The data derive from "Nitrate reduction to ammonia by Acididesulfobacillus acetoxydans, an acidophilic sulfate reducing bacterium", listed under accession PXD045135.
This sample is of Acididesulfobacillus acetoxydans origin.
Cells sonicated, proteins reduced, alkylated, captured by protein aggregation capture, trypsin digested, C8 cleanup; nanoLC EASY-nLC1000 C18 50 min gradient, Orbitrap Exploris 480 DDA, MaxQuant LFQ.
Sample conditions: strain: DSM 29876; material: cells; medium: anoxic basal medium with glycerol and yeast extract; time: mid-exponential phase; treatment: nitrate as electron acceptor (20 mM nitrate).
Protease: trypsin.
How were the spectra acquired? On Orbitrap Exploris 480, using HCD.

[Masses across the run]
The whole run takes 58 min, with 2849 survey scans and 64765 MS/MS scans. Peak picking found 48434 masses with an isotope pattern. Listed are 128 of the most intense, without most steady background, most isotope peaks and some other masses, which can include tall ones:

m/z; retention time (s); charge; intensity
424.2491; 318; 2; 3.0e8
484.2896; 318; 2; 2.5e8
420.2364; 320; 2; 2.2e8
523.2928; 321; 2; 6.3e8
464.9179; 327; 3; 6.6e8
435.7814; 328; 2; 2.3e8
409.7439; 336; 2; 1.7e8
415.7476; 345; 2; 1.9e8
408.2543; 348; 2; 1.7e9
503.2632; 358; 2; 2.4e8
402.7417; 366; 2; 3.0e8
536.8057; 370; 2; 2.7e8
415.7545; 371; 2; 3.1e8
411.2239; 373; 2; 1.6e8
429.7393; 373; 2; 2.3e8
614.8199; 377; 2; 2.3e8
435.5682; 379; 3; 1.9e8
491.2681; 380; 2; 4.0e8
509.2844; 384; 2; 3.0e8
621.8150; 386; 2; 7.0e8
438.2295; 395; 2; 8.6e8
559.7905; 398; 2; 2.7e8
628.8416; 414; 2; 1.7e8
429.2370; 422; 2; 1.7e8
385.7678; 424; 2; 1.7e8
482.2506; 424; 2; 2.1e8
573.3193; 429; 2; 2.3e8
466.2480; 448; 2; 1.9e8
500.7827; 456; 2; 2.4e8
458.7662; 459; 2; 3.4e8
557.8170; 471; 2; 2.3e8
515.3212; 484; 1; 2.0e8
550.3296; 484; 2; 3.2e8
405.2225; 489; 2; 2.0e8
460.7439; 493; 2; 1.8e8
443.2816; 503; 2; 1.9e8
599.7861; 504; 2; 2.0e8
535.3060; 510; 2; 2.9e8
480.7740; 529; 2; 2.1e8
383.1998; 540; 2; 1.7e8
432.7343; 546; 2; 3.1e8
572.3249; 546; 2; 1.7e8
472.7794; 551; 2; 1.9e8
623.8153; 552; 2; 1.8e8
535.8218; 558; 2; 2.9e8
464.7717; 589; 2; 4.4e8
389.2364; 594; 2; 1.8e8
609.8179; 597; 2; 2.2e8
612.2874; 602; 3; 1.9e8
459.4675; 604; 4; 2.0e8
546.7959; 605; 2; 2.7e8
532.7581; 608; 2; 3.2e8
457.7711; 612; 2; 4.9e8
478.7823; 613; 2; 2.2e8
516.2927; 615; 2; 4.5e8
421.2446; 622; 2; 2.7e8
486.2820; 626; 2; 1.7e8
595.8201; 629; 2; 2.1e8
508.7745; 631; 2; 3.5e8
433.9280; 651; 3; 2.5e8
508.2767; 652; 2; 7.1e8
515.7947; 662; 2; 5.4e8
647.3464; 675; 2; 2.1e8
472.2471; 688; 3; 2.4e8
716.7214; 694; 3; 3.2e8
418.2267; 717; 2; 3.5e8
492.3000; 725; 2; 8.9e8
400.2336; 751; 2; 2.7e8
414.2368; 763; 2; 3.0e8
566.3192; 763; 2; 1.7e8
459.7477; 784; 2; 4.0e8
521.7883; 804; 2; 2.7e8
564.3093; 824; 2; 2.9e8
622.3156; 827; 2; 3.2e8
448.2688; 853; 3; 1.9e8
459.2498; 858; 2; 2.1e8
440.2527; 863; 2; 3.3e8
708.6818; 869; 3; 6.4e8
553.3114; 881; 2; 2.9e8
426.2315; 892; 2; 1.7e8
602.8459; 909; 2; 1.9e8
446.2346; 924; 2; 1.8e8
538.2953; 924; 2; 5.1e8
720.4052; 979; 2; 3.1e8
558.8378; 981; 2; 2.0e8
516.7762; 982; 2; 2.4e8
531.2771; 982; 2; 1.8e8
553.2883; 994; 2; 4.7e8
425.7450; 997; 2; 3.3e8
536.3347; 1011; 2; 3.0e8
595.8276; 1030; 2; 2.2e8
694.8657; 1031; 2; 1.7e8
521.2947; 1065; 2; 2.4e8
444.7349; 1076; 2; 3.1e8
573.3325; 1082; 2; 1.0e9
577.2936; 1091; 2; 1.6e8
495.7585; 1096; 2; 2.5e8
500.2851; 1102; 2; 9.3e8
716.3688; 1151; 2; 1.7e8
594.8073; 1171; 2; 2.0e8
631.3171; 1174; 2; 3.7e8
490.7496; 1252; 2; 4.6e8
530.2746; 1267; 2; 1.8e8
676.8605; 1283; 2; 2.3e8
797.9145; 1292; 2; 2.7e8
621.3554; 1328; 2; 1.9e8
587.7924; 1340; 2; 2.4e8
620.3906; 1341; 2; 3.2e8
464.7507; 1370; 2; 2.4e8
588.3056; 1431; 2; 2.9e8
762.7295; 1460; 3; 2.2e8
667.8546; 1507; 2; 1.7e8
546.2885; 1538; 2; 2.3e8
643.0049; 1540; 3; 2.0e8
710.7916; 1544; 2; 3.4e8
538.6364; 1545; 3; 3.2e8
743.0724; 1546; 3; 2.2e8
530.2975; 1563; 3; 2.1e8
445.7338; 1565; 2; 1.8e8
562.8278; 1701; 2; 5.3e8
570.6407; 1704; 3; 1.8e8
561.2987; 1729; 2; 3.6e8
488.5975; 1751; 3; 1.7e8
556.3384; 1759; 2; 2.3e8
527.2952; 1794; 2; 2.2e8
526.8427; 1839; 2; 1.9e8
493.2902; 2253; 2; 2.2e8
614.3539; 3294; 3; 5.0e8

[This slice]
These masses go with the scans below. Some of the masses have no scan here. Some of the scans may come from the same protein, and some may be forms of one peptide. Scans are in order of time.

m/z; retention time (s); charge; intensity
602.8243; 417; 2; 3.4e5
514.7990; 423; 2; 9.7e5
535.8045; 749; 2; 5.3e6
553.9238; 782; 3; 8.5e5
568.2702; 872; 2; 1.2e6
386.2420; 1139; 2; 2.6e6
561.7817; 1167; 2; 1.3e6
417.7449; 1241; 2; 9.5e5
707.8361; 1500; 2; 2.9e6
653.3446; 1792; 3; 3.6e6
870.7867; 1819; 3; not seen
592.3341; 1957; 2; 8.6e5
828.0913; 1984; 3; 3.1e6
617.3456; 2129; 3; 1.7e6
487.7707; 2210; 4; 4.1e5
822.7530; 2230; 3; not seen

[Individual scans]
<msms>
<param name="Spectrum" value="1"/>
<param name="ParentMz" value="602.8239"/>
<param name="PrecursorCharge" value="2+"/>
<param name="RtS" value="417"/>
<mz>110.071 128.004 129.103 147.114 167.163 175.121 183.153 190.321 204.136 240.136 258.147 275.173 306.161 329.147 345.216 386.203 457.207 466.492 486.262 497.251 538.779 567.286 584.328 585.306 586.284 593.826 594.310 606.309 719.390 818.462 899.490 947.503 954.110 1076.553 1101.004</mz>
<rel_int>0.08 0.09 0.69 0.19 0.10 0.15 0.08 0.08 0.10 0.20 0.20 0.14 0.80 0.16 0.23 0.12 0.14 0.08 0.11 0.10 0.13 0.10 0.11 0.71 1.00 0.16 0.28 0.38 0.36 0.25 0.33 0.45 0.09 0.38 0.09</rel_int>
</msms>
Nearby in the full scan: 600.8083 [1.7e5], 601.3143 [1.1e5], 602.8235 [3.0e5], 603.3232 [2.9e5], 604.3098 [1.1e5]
What each peak is:
175.121 → y(1)
240.136 → b(2)-H2O
258.147 → b(2)
306.161 → y(2)
486.262 → b(4)
538.779 → y(9)²⁺
593.826 → parent-H2O²⁺
594.310 → parent-NH3²⁺
606.309 → y(5)
719.390 → y(6)
818.462 → y(7)
899.490 → b(8)
947.503 → y(8)
1076.553 → y(9)
Proposed sequence: KEEVIGKDMR
Probability: 99%
Other possibilities: none in contention
Protein: HTH-type transcriptional regulatory protein TyrR (DEACI_1464, A0A8S0WX87)

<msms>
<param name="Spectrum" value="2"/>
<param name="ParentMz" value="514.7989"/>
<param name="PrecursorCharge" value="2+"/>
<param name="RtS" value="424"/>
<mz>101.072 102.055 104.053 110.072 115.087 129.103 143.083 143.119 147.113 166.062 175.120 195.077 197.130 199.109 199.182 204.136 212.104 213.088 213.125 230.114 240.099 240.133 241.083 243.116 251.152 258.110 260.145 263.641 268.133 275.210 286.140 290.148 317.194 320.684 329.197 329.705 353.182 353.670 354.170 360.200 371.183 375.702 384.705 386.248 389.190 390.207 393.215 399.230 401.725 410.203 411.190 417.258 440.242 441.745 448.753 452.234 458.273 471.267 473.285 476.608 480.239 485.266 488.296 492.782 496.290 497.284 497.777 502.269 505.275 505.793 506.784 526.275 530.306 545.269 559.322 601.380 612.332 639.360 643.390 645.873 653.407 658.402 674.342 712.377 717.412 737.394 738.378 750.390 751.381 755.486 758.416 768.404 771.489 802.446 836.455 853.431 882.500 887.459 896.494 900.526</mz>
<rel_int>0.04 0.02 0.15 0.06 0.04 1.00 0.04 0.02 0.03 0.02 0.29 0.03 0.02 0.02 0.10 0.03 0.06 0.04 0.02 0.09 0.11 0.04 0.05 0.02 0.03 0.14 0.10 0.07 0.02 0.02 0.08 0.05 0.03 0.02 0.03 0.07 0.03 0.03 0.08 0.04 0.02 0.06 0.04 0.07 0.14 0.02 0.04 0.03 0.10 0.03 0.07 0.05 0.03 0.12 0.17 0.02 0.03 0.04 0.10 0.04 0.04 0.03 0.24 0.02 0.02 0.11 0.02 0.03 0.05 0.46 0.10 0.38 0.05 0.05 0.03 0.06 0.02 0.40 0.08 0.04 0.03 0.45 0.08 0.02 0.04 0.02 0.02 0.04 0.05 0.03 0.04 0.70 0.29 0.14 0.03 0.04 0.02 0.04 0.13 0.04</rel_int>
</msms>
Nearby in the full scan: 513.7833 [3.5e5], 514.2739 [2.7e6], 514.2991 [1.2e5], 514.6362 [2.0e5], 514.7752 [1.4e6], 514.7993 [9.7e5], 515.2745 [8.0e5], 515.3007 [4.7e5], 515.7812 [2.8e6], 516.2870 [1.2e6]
What each peak is:
101.072 → a(1)
102.055 → imm E
129.103 → y(1)-H2O
147.113 → y(1)
230.114 → a(2)
240.099 → b(2)-H2O
241.083 → b(2)-NH3
258.110 → b(2)
329.705 → y(6)²⁺
353.182 → b(3)-H2O
354.170 → b(3)-NH3
386.248 → y(7)²⁺
410.203 → b(4)-H2O
411.190 → b(4)-NH3
417.258 → y(3)
441.745 → b(8)²⁺
471.267 → y(4)-NH3
488.296 → y(4)
505.793 → parent-H2O²⁺
601.380 → y(5)
612.332 → b(6)
658.402 → y(6)
771.489 → y(7)
900.526 → y(8)
Proposed sequence: QEIGIANRK
Probability: 99%
Other possibilities: none in contention
Protein: Small acid-soluble spore protein, alpha/beta-type, conserved site (DEACI_0850, A0A8S0X0S5)

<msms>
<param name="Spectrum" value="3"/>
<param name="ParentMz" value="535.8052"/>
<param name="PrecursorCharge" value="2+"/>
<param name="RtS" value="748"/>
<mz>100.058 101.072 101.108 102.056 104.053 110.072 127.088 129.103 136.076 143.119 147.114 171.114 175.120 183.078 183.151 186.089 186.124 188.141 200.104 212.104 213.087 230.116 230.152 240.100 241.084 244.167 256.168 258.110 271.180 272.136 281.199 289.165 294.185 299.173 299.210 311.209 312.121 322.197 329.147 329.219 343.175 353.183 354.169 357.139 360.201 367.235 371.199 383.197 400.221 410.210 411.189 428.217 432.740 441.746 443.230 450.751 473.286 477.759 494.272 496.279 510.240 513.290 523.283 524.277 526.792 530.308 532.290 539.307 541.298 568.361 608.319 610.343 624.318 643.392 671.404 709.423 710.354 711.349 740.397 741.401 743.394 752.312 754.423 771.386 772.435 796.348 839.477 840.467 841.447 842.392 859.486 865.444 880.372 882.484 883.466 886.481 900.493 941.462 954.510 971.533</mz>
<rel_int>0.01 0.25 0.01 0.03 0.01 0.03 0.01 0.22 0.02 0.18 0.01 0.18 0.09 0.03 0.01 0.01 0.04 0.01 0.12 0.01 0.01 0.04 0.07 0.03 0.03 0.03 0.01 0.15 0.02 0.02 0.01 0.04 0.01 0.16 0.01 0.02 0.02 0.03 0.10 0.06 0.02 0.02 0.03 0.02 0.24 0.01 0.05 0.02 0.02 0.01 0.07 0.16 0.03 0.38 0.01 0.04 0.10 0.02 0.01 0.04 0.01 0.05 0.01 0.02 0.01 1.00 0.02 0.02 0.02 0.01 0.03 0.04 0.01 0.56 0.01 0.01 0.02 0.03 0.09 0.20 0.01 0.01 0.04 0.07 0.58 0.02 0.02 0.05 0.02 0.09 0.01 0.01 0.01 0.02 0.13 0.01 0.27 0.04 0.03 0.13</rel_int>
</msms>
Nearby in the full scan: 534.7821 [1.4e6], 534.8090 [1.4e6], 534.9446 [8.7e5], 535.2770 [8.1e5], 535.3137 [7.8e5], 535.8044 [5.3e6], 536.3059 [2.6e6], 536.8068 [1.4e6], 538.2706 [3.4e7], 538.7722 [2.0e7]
What each peak is:
101.072 → imm Q
102.056 → imm E
143.119 → a(2)
171.114 → b(2)
175.120 → y(1)
186.089 → int(AN)
200.104 → int(AQ)
230.116 → int(QE-CO)
240.100 → int(QE-H2O)
258.110 → int(QE)
271.180 → a(3)
272.136 → y(2)-NH3
289.165 → y(2)
299.173 → b(3)
322.197 → y(6)²⁺
329.147 → int(AQE)
343.175 → y(3)-NH3
360.201 → y(3)
400.221 → a(4)
410.210 → b(4)-H2O
411.189 → b(4)-NH3
428.217 → b(4)
441.746 → y(8)-H2O²⁺
450.751 → y(8)²⁺
473.286 → y(4)
477.759 → y(9)-NH3²⁺
524.277 → b(5)-NH3
530.308 → y(5)
541.298 → b(5)
643.392 → y(6)
754.423 → y(7)-H2O
772.435 → y(7)
882.484 → y(8)-H2O
883.466 → y(8)-NH3
900.493 → y(8)
954.510 → y(9)-NH3
971.533 → y(9)
Proposed sequence: VAQEIGIANR
Probability: 99%
Other possibilities: none in contention
Protein: Small acid-soluble spore protein, alpha/beta-type, conserved site (DEACI_0850, A0A8S0X0S5)

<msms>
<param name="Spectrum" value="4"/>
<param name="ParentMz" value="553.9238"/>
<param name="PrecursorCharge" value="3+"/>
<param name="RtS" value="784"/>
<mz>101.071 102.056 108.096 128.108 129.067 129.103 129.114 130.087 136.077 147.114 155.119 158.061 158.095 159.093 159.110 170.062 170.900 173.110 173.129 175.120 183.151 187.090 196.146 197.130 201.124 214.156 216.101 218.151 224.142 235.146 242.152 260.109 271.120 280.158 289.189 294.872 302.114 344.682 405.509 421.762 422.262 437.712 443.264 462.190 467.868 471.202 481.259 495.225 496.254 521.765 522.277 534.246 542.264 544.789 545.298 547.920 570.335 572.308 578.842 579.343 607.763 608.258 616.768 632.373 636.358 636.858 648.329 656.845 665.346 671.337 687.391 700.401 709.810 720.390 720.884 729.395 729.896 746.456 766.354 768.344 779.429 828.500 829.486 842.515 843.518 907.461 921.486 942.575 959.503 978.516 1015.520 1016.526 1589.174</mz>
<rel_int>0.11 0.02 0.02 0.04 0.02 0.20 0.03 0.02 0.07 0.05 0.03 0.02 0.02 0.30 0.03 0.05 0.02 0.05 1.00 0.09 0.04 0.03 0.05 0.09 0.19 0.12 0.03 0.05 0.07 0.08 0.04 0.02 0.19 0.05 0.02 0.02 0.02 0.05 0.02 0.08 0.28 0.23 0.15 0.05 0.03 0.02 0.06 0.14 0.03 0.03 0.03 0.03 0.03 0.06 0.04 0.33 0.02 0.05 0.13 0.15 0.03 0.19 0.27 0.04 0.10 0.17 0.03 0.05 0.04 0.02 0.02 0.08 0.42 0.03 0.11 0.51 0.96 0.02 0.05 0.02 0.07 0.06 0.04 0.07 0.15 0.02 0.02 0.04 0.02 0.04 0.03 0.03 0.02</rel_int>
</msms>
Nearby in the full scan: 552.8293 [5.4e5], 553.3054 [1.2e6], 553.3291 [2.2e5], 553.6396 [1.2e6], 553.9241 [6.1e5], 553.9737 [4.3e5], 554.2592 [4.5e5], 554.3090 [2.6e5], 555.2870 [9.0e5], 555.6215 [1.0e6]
What each peak is:
101.071 → a(1)
102.056 → imm E
129.114 → imm R
158.095 → y(1)-NH3
159.093 → imm W
175.120 → y(1)
214.156 → a(2)
224.142 → b(2)-H2O
242.152 → b(2)
280.158 → y(6)²⁺
344.682 → y(7)²⁺
437.712 → y(9)²⁺
495.225 → y(10)²⁺
547.920 → parent-H2O³⁺
607.763 → y(12)-H2O²⁺
608.258 → y(12)-NH3²⁺
616.768 → y(12)²⁺
671.337 → y(7)-NH3
709.810 → y(13)²⁺
766.354 → y(14)²⁺
768.344 → b(6)-H2O
Proposed sequence: QLWQDDGEEGGGGRR
Probability: 99%
Other possibilities: none in contention
Protein: histidine kinase (DEACI_3346, A0A8S0XZY9)
Looks chimeric with: TVWDSQLKKEPGAAK [z=3] - y(1) 147.114, b(2) 201.124, y(2) 218.151, y(3) 289.189, y(5) 443.264, y(6) 572.308, y(7) 700.401, y(8) 828.500

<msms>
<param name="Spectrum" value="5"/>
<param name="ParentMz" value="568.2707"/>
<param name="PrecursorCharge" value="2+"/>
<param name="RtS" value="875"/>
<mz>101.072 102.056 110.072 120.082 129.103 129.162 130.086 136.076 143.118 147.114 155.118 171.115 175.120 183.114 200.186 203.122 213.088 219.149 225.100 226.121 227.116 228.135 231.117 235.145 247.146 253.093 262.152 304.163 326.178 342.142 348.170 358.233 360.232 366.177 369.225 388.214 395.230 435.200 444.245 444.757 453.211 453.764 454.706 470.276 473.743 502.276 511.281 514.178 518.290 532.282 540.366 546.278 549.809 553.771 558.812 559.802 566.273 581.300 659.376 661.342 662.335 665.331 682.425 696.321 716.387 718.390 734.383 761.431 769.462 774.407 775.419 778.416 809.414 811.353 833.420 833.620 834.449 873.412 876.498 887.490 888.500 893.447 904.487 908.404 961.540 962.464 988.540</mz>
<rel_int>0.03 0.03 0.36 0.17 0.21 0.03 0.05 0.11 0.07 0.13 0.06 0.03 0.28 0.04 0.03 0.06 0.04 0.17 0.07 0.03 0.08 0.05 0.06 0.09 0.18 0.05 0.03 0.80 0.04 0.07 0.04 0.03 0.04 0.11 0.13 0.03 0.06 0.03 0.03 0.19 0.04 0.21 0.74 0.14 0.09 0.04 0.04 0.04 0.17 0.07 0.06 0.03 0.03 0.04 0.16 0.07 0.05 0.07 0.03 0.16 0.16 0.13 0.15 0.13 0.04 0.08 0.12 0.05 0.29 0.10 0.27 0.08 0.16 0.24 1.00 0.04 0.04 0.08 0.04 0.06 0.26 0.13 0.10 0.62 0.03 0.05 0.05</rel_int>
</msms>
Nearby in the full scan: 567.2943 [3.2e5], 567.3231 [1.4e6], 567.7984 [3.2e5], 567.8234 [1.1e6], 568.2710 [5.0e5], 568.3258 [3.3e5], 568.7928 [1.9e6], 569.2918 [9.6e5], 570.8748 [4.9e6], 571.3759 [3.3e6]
What each peak is:
101.072 → a(2)
102.056 → imm E
120.082 → imm F
129.103 → y(1)-H2O
130.086 → y(1)-NH3
147.114 → y(1)
228.135 → b(3)
395.230 → y(3)
454.706 → y(8)²⁺
514.178 → int(PDDGE)
581.300 → y(5)
696.321 → y(6)
811.353 → y(7)
908.404 → y(8)
Proposed sequence: AGVPDDGEFTK
Probability: 99%
Other possibilities: none in contention
Protein: histidine kinase (DEACI_3346, A0A8S0XZY9)
Looks chimeric with: SRDIVFDER [z=2] - y(1) 175.120, y(2) 304.163, y(5) 665.331, b(6) 718.390, y(6) 778.416, b(7) 833.420, y(7) 893.447, b(8) 962.464

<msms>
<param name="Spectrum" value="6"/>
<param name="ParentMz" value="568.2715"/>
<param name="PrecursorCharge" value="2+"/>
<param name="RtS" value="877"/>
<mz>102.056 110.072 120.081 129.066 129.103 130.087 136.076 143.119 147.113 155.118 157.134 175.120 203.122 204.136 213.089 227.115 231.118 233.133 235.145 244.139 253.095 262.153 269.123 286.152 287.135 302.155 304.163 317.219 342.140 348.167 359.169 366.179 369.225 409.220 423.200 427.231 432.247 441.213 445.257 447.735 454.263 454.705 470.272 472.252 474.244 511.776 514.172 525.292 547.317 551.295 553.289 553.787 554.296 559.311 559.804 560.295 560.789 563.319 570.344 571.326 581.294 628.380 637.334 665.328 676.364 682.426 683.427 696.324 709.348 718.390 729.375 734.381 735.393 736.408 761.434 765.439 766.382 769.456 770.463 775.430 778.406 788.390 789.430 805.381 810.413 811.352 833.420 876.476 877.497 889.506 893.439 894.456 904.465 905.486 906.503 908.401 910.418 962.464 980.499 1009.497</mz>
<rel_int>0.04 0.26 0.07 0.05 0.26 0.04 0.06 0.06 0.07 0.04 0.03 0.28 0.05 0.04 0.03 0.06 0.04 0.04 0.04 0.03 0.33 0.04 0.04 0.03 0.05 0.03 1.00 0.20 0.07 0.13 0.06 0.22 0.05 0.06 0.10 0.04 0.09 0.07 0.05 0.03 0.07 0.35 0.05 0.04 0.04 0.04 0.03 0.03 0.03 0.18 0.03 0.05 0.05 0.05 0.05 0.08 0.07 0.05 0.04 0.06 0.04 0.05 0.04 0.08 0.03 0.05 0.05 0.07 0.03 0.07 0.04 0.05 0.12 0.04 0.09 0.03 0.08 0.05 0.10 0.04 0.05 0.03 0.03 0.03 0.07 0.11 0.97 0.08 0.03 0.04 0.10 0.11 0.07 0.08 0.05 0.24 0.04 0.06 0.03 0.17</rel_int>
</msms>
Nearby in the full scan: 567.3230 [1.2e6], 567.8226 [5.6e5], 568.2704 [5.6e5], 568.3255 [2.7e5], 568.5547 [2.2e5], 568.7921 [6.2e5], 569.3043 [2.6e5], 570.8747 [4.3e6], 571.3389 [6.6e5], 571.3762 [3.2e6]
The same precursor as scan 5 and at about the same time. Shared peaks include that scan's y(1), y(5), y(6), y(7), y(8) and y(8)²⁺.
What each peak is:
102.056 → imm E
120.081 → imm F
129.066 → b(2)
129.103 → y(1)-H2O
130.087 → y(1)-NH3
147.113 → y(1)
454.705 → y(8)²⁺
581.294 → y(5)
696.324 → y(6)
811.352 → y(7)
908.401 → y(8)
Proposed sequence: AGVPDDGEFTK
Probability: 90%
Other possibilities: none in contention
Protein: histidine kinase (DEACI_3346, A0A8S0XZY9)
Looks chimeric with: SRDIVFDER [z=2] - y(1) 175.120, b(2) 244.139, y(2) 304.163, b(3) 359.169, b(4) 472.252, b(5) 571.326, y(5) 665.328, b(6) 718.390, b(7) 833.420, y(7) 893.439, b(8) 962.464

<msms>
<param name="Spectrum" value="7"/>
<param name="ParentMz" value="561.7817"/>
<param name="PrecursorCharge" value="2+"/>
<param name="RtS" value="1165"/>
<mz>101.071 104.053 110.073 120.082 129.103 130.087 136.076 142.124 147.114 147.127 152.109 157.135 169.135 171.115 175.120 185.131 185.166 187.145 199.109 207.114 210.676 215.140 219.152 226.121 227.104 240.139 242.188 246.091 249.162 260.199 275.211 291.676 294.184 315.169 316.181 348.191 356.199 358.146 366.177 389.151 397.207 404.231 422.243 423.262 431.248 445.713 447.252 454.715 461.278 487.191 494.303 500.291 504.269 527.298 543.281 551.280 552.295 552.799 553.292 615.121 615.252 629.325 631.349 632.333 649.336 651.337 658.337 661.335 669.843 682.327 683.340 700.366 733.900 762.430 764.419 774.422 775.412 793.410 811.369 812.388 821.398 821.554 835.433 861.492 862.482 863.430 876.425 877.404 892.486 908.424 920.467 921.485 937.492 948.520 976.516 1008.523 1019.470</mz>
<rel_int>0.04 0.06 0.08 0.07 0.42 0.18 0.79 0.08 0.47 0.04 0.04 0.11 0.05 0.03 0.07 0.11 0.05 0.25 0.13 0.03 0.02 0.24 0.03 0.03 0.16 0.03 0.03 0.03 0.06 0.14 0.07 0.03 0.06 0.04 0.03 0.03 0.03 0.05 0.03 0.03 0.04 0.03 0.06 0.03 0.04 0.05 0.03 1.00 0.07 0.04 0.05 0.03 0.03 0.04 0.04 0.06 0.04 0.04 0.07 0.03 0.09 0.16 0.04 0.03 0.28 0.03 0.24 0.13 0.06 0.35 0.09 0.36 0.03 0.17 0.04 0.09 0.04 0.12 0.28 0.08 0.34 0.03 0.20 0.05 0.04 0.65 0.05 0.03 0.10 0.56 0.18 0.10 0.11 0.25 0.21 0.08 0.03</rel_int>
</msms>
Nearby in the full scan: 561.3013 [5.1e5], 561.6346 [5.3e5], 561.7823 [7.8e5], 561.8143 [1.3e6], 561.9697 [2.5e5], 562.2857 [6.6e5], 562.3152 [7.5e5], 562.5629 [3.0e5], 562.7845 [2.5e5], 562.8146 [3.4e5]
What each peak is:
101.071 → imm Q
104.053 → imm M
120.082 → imm F
129.103 → y(1)-H2O
130.087 → y(1)-NH3
147.114 → y(1)
187.145 → a(2)
215.140 → b(2)
294.184 → y(2)
358.146 → int(PEM)
389.151 → int(MEQ)
404.231 → y(3)-H2O
422.243 → y(3)
445.713 → y(7)-H2O²⁺
454.715 → y(7)²⁺
487.191 → int(PEME)
615.252 → int(PEMEQ)
682.327 → y(5)
811.369 → y(6)
908.424 → y(7)
Proposed sequence: LTPEMEQFK
Probability: 99%
Other possibilities: none in contention
Protein: Small acid-soluble spore protein, alpha/beta-type, conserved site (DEACI_0850, A0A8S0X0S5)
Looks chimeric with: LREAGMYVIGMGEKK [z=3] - y(2) 275.211, y(4) 461.278, b(5) 527.298, y(6) 649.336, b(6) 658.337, b(7) 821.398, y(8) 861.492, b(8) 920.467

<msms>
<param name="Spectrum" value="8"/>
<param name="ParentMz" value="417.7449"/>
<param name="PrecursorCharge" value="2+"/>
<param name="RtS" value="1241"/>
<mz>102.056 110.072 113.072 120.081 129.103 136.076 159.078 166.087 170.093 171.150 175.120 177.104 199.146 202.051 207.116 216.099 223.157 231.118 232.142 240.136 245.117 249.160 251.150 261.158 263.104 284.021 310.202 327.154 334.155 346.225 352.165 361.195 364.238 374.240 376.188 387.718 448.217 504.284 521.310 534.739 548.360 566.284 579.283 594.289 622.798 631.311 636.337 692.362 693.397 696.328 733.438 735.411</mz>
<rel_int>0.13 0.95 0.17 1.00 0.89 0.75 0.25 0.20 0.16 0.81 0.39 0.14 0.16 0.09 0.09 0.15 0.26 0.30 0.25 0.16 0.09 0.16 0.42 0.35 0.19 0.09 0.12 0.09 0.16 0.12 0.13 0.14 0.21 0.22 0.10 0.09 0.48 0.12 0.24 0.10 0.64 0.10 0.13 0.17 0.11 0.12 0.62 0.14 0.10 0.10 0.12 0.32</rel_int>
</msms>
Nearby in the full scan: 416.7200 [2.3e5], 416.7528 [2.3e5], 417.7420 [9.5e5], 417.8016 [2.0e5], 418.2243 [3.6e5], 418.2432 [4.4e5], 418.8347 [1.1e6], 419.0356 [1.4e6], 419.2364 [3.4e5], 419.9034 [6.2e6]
What each peak is:
120.081 → imm F
129.103 → y(1)-H2O
171.150 → a(2)
199.146 → b(2)
261.158 → y(2)
374.240 → y(3)
376.188 → int(DFL)
504.284 → y(4)-NH3
521.310 → y(4)
636.337 → y(5)
735.411 → y(6)
Proposed sequence: VVDFLNK
Probability: 99%
Other possibilities: none in contention
Protein: DUF4264 domain-containing protein (DEACI_1937, A0A8S0VWV7)

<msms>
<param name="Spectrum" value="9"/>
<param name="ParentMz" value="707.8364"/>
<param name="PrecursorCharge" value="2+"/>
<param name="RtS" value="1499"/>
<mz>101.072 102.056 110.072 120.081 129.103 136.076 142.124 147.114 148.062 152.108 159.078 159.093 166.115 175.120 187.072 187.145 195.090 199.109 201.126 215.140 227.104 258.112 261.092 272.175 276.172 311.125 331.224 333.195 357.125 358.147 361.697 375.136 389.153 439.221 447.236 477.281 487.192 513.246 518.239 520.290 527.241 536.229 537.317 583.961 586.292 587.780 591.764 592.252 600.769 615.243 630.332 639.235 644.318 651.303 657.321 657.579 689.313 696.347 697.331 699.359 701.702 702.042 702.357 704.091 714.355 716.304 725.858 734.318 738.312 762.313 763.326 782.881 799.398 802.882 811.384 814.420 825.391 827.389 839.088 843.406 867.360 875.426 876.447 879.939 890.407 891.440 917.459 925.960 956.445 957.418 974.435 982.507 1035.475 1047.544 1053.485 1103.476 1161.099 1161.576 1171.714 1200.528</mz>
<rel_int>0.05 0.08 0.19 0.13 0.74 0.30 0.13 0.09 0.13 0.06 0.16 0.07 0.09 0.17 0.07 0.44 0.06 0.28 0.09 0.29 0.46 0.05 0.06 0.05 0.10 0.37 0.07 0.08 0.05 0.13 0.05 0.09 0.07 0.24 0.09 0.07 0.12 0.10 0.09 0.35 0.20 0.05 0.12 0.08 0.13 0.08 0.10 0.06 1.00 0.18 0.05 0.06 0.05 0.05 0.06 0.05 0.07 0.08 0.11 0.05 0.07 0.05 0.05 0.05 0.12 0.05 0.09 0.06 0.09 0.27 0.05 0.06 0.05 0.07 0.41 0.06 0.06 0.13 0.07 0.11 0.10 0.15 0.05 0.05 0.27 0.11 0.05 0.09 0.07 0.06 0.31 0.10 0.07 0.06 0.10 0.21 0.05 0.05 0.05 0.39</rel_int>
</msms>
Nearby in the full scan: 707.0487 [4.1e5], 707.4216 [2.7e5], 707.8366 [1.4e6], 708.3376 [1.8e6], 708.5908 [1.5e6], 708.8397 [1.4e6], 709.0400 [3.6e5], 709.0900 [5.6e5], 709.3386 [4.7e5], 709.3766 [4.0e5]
Relative to scan 7, the neutral mass is about 292.11 Da heavier. The peaks in common include that scan's b(2). Shifted by that mass: that scan's y(1) to 439.221 (y(3) here), y(2) to 586.292 (y(4) here), y(3) to 714.355 (y(5) here), y(5) to 974.435 (y(7) here), y(6) to 1103.476 (y(8) here).
What each peak is:
101.072 → imm Q
102.056 → imm E
120.081 → imm F
136.076 → imm Y
148.062 → y(1)
187.145 → a(2)
215.140 → b(2)
311.125 → y(2)
358.147 → int(PEM)
389.153 → int(MEQ)
439.221 → y(3)
487.192 → int(PEME)
586.292 → y(4)
591.764 → y(9)-H2O²⁺
592.252 → y(9)-NH3²⁺
600.769 → y(9)²⁺
615.243 → int(PEMEQ)
714.355 → y(5)
762.313 → int(PEMEQF)
974.435 → y(7)
1103.476 → y(8)
1200.528 → y(9)
Proposed sequence: LTPEMEQFKYE
Probability: 99%
Other possibilities: none in contention
Protein: Small acid-soluble spore protein, alpha/beta-type, conserved site (DEACI_0850, A0A8S0X0S5)

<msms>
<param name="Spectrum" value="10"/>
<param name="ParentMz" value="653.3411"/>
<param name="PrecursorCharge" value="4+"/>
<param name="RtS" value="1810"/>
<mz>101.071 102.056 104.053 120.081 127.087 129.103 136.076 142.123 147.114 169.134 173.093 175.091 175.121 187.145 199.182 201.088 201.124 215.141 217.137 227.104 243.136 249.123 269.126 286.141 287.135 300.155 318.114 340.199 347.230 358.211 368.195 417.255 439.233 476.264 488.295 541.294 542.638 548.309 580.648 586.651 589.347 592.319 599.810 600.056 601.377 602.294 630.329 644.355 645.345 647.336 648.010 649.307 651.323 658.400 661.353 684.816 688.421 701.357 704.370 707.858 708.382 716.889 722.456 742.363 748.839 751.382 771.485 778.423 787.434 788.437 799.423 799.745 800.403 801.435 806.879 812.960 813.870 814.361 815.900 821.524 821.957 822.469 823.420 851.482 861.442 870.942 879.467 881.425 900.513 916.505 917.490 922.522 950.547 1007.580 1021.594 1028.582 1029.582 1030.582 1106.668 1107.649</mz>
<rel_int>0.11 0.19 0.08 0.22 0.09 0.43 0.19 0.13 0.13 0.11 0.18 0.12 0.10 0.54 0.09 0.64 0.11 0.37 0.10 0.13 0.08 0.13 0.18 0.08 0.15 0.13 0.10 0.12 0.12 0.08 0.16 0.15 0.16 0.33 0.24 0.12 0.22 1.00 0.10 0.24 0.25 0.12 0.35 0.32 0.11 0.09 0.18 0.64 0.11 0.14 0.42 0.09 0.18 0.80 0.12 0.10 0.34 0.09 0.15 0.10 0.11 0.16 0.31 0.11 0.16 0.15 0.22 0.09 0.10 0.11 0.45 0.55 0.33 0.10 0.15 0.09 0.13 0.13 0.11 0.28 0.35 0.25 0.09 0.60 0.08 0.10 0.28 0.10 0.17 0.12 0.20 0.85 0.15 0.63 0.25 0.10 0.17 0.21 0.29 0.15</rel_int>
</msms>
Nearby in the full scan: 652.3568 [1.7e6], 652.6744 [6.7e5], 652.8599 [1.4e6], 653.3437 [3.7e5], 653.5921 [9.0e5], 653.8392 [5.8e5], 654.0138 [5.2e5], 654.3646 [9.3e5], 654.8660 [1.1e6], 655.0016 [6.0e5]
Compared with scan 2, the neutral mass is about 1581.75 Da heavier. The peaks in common include that scan's y(1), y(3), y(4), y(5), y(6), y(7) and y(8).
What each peak is:
101.071 → imm Q
102.056 → imm E
104.053 → imm M
120.081 → imm F
129.103 → y(1)-H2O
136.076 → imm Y
147.114 → y(1)
187.145 → a(2)
215.141 → b(2)
417.255 → y(3)
488.295 → y(4)
601.377 → y(5)
658.400 → y(6)
771.485 → y(7)
801.435 → y(14)-NH3²⁺
900.513 → y(8)
1028.582 → y(9)
Proposed sequence: LTPEM[Oxidation]EQFKYEVAQEIGIANRK
Probability: 90%
Other possibilities: none in contention
Protein: Small acid-soluble spore protein, alpha/beta-type, conserved site (DEACI_0850, A0A8S0X0S5)
Looks chimeric with: AEVGEVYLVVTK [z=2] - b(2) 201.088, b(3) 300.155, y(3) 347.230, b(8) 861.442, y(9) 1007.580

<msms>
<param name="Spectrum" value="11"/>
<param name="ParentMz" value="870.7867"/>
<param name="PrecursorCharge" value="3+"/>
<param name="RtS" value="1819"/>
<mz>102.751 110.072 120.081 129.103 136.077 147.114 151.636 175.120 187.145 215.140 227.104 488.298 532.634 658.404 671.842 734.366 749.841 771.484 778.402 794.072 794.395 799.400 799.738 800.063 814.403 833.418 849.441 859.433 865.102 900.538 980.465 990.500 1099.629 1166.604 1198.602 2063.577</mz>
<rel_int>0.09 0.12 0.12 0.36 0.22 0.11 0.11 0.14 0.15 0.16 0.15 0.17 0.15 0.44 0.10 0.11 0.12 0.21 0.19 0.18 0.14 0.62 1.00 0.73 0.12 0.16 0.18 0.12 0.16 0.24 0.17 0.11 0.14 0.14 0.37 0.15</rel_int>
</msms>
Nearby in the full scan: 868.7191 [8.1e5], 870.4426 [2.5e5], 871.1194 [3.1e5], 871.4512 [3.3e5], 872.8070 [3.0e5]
The same neutral mass as scan 10, in a different charge state and at about the same time. The peaks in common include that scan's b(2), y(1), y(4), y(6) and y(7).
What each peak is:
120.081 → imm F
129.103 → y(1)-H2O
136.077 → imm Y
147.114 → y(1)
187.145 → a(2)
215.140 → b(2)
488.298 → y(4)
658.404 → y(6)
771.484 → y(7)
865.102 → parent-NH3³⁺
900.538 → y(8)
1099.629 → y(10)
1166.604 → y(20)-CH4SO²⁺
1198.602 → y(20)²⁺
Proposed sequence: LTPEM[Oxidation]EQFKYEVAQEIGIANRK
Probability: 90%
Other possibilities: none in contention
Protein: Small acid-soluble spore protein, alpha/beta-type, conserved site (DEACI_0850, A0A8S0X0S5)

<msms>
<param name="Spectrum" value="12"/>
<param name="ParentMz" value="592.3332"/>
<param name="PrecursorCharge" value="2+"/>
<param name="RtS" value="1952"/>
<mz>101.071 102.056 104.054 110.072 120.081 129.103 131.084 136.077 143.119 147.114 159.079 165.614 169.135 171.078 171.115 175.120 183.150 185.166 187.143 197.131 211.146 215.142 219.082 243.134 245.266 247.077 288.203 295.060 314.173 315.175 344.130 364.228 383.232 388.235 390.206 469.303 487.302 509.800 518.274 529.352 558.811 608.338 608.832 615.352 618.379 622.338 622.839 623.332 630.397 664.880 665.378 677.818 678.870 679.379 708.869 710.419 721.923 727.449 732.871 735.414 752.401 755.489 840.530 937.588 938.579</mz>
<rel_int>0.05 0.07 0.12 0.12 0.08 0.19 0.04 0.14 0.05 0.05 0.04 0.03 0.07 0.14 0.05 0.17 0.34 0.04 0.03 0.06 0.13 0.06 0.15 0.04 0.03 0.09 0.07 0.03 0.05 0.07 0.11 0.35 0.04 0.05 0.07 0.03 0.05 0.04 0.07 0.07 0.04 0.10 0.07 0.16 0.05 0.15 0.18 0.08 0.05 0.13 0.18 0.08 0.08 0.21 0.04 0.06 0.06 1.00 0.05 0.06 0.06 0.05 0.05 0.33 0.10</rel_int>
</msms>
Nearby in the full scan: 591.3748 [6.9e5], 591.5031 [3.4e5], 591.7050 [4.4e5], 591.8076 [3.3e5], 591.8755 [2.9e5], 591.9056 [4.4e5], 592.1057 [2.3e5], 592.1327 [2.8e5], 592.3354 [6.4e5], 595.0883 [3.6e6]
What each peak is:
104.054 → imm M
175.120 → y(1)
219.082 → a(2)
247.077 → b(2)
344.130 → b(3)
364.228 → y(7)²⁺
383.232 → int(PTLA)
469.303 → y(9)²⁺
529.352 → y(5)
630.397 → y(6)
710.419 → y(7)-NH3
727.449 → y(7)
840.530 → y(8)
937.588 → y(9)
Proposed sequence: DMPLPTLALGR
Probability: 99%
Other possibilities: none in contention
Protein: histidine kinase (DEACI_3346, A0A8S0XZY9)

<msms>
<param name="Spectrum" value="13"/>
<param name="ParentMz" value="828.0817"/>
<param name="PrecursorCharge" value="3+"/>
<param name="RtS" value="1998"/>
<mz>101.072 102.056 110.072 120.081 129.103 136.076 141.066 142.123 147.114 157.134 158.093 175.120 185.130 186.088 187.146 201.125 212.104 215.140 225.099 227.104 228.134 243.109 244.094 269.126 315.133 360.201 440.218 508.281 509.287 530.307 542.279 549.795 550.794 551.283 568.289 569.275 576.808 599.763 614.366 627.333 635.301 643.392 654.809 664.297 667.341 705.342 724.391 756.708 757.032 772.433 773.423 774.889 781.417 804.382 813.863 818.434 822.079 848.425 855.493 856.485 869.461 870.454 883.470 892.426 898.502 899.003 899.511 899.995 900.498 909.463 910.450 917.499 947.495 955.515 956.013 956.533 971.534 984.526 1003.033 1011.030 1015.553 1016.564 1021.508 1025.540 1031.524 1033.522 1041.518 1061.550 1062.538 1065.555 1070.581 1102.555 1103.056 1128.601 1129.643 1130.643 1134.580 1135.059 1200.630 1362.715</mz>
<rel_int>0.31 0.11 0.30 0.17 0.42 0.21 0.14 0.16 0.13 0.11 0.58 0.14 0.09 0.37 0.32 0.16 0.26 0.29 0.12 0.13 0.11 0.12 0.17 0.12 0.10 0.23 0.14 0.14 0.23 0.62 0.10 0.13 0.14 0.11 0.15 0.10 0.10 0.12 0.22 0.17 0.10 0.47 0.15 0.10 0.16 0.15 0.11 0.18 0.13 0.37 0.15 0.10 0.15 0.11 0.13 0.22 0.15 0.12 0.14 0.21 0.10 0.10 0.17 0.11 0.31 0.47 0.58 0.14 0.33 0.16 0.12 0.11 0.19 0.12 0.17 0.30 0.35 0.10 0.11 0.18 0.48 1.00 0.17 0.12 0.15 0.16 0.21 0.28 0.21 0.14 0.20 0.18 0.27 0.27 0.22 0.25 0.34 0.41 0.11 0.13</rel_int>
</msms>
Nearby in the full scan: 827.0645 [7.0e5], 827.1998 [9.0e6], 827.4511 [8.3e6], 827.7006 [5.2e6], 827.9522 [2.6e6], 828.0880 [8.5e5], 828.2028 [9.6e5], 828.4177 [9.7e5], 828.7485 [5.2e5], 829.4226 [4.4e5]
Compared with scan 11, this peptide measures about 128.11 Da lighter. The peaks in common include that scan's b(2). Moved by the same mass: scan 11's y(8) to 772.433 (y(7) here), y(10) to 971.534 (y(9) here).
What each peak is:
101.072 → imm Q
102.056 → imm E
120.081 → imm F
136.076 → imm Y
158.093 → y(1)-NH3
175.120 → y(1)
187.146 → a(2)
215.140 → b(2)
360.201 → y(3)
530.307 → y(5)
643.392 → y(6)
756.708 → y(19)³⁺
772.433 → y(7)
822.079 → parent-H2O³⁺
883.470 → y(15)²⁺
900.498 → y(8)
971.534 → y(9)
1021.508 → y(17)²⁺
1362.715 → y(12)
Proposed sequence: LTPEM[Oxidation]EQFKYEVAQEIGIANR
Probability: 99%
Other possibilities: none in contention
Protein: Small acid-soluble spore protein, alpha/beta-type, conserved site (DEACI_0850, A0A8S0X0S5)

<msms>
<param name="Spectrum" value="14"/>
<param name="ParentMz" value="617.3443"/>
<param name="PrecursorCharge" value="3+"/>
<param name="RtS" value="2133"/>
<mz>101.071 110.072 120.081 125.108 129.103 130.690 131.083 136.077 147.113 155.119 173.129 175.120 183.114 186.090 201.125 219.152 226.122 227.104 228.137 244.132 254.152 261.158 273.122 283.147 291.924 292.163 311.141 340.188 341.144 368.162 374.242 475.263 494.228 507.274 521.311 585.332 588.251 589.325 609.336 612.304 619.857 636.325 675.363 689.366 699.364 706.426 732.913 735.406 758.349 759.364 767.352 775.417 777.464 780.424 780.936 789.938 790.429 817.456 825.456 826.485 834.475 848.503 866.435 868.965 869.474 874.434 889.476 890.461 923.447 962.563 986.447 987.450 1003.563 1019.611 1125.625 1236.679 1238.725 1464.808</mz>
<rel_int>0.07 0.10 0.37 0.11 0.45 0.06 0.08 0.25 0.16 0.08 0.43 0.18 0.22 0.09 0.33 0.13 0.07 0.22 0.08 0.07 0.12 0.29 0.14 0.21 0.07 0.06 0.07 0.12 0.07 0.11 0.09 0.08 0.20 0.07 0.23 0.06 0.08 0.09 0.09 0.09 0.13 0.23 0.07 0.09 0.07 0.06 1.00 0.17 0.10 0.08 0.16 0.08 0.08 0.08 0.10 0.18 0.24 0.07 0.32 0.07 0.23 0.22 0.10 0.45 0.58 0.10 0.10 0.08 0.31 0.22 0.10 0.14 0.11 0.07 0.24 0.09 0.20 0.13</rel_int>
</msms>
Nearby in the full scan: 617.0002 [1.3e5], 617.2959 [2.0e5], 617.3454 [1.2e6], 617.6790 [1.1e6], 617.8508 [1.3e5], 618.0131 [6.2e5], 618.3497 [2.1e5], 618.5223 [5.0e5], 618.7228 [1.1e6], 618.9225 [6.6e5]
Compared with scan 8, the neutral mass is about 1015.54 Da heavier. The peaks in common include that scan's y(2), y(3), y(4), y(5) and y(6).
What each peak is:
120.081 → imm F
129.103 → y(1)-H2O
131.083 → y(2)²⁺
136.077 → imm Y
147.113 → y(1)
173.129 → a(2)
183.114 → b(2)-H2O
186.090 → int(AN)
201.125 → b(2)
227.104 → int(PE)
228.137 → int(LN)
244.132 → y(2)-NH3
254.152 → b(3)-H2O
261.158 → y(2)
273.122 → int(SAN)
340.188 → int(PEL)
374.242 → y(3)
521.311 → y(4)
612.304 → b(6)
619.857 → y(10)²⁺
636.325 → y(5)
675.363 → y(11)-H2O²⁺
732.913 → y(12)²⁺
735.406 → y(6)
780.936 → y(13)-H2O²⁺
789.938 → y(13)²⁺
817.456 → y(7)-NH3
825.456 → y(14)²⁺
834.475 → y(7)
868.965 → y(15)²⁺
869.474 → y(15)²⁺ 13C
962.563 → y(8)
1125.625 → y(9)
1238.725 → y(10)
1464.808 → y(12)
Proposed sequence: LSANPELYKVVDFLNK
Probability: 99%
Other possibilities: none in contention
Protein: DUF4264 domain-containing protein (DEACI_1937, A0A8S0VWV7)

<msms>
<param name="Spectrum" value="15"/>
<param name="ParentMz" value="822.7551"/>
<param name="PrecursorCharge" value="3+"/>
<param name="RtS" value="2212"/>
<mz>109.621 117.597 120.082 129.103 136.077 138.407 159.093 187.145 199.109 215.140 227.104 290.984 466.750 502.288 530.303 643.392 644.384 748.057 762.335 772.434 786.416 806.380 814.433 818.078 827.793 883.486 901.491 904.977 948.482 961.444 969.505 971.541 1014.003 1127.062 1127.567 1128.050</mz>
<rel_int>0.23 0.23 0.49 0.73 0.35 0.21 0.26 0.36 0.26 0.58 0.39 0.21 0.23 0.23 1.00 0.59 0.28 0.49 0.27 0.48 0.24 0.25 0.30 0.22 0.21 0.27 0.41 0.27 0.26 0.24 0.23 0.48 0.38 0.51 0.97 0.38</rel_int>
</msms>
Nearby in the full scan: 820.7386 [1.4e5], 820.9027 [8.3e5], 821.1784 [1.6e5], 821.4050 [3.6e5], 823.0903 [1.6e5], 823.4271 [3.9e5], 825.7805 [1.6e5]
Against scan 13, this peptide measures about 15.98 Da lighter. Recurring here: scan 13's b(2), y(5), y(6), y(7) and y(9).
What each peak is:
120.082 → imm F
136.077 → imm Y
187.145 → a(2)
215.140 → b(2)
530.303 → y(5)
643.392 → y(6)
772.434 → y(7)
971.541 → y(9)
Proposed sequence: LTPEMEQFKYEVAQEIGIANR
Probability: 90%
Other possibilities: none in contention
Protein: Small acid-soluble spore protein, alpha/beta-type, conserved site (DEACI_0850, A0A8S0X0S5)

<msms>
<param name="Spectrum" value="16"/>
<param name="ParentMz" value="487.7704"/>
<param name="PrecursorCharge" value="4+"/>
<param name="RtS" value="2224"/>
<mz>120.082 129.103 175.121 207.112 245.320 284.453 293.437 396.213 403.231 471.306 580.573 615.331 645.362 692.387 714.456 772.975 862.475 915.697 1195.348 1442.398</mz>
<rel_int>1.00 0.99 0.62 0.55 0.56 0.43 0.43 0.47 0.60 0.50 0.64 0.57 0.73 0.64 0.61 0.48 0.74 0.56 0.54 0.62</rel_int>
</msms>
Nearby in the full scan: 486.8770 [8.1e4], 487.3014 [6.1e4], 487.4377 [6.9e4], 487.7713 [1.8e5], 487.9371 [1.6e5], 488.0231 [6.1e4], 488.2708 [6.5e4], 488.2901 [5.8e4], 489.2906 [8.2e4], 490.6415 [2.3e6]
What each peak is: nothing assigned
Proposed sequence: unknown

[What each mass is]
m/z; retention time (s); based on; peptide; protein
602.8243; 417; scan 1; KEEVIGKDMR; HTH-type transcriptional regulatory protein TyrR (A0A8S0WX87)
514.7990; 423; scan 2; QEIGIANRK; Small acid-soluble spore protein, alpha/beta-type, conserved site (A0A8S0X0S5)
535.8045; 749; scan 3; VAQEIGIANR; Small acid-soluble spore protein, alpha/beta-type, conserved site (A0A8S0X0S5)
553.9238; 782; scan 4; QLWQDDGEEGGGGRR; histidine kinase (A0A8S0XZY9)
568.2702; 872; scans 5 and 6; AGVPDDGEFTK; histidine kinase (A0A8S0XZY9)
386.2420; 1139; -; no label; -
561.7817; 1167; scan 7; LTPEMEQFK; Small acid-soluble spore protein, alpha/beta-type, conserved site (A0A8S0X0S5)
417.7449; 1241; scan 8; VVDFLNK; DUF4264 domain-containing protein (A0A8S0VWV7)
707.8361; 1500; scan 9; LTPEMEQFKYE; Small acid-soluble spore protein, alpha/beta-type, conserved site (A0A8S0X0S5)
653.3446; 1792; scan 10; LTPEM[Oxidation]EQFKYEVAQEIGIANRK; Small acid-soluble spore protein, alpha/beta-type, conserved site (A0A8S0X0S5)
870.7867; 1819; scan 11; LTPEM[Oxidation]EQFKYEVAQEIGIANRK; Small acid-soluble spore protein, alpha/beta-type, conserved site (A0A8S0X0S5)
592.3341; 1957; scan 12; DMPLPTLALGR; histidine kinase (A0A8S0XZY9)
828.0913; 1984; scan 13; LTPEM[Oxidation]EQFKYEVAQEIGIANR; Small acid-soluble spore protein, alpha/beta-type, conserved site (A0A8S0X0S5)
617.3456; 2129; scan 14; LSANPELYKVVDFLNK; DUF4264 domain-containing protein (A0A8S0VWV7)
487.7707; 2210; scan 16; no label; -
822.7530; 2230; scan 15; LTPEMEQFKYEVAQEIGIANR; Small acid-soluble spore protein, alpha/beta-type, conserved site (A0A8S0X0S5)

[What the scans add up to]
- Scans 2, 3, 7, 9, 10, 11, 13 and 15: 6 peptides of Small acid-soluble spore protein, alpha/beta-type, conserved site (DEACI_0850, A0A8S0X0S5). These scans cover residues 11-32 of its 42 residues.
- Scans 4, 5, 6 and 12: 3 peptides of histidine kinase (DEACI_3346, A0A8S0XZY9). These scans cover residues 301-315, 355-365 and 435-445 of its 706 residues.
- Scans 8 and 14: 2 peptides of DUF4264 domain-containing protein (DEACI_1937, A0A8S0VWV7). These scans cover residues 25-40 of its 66 residues.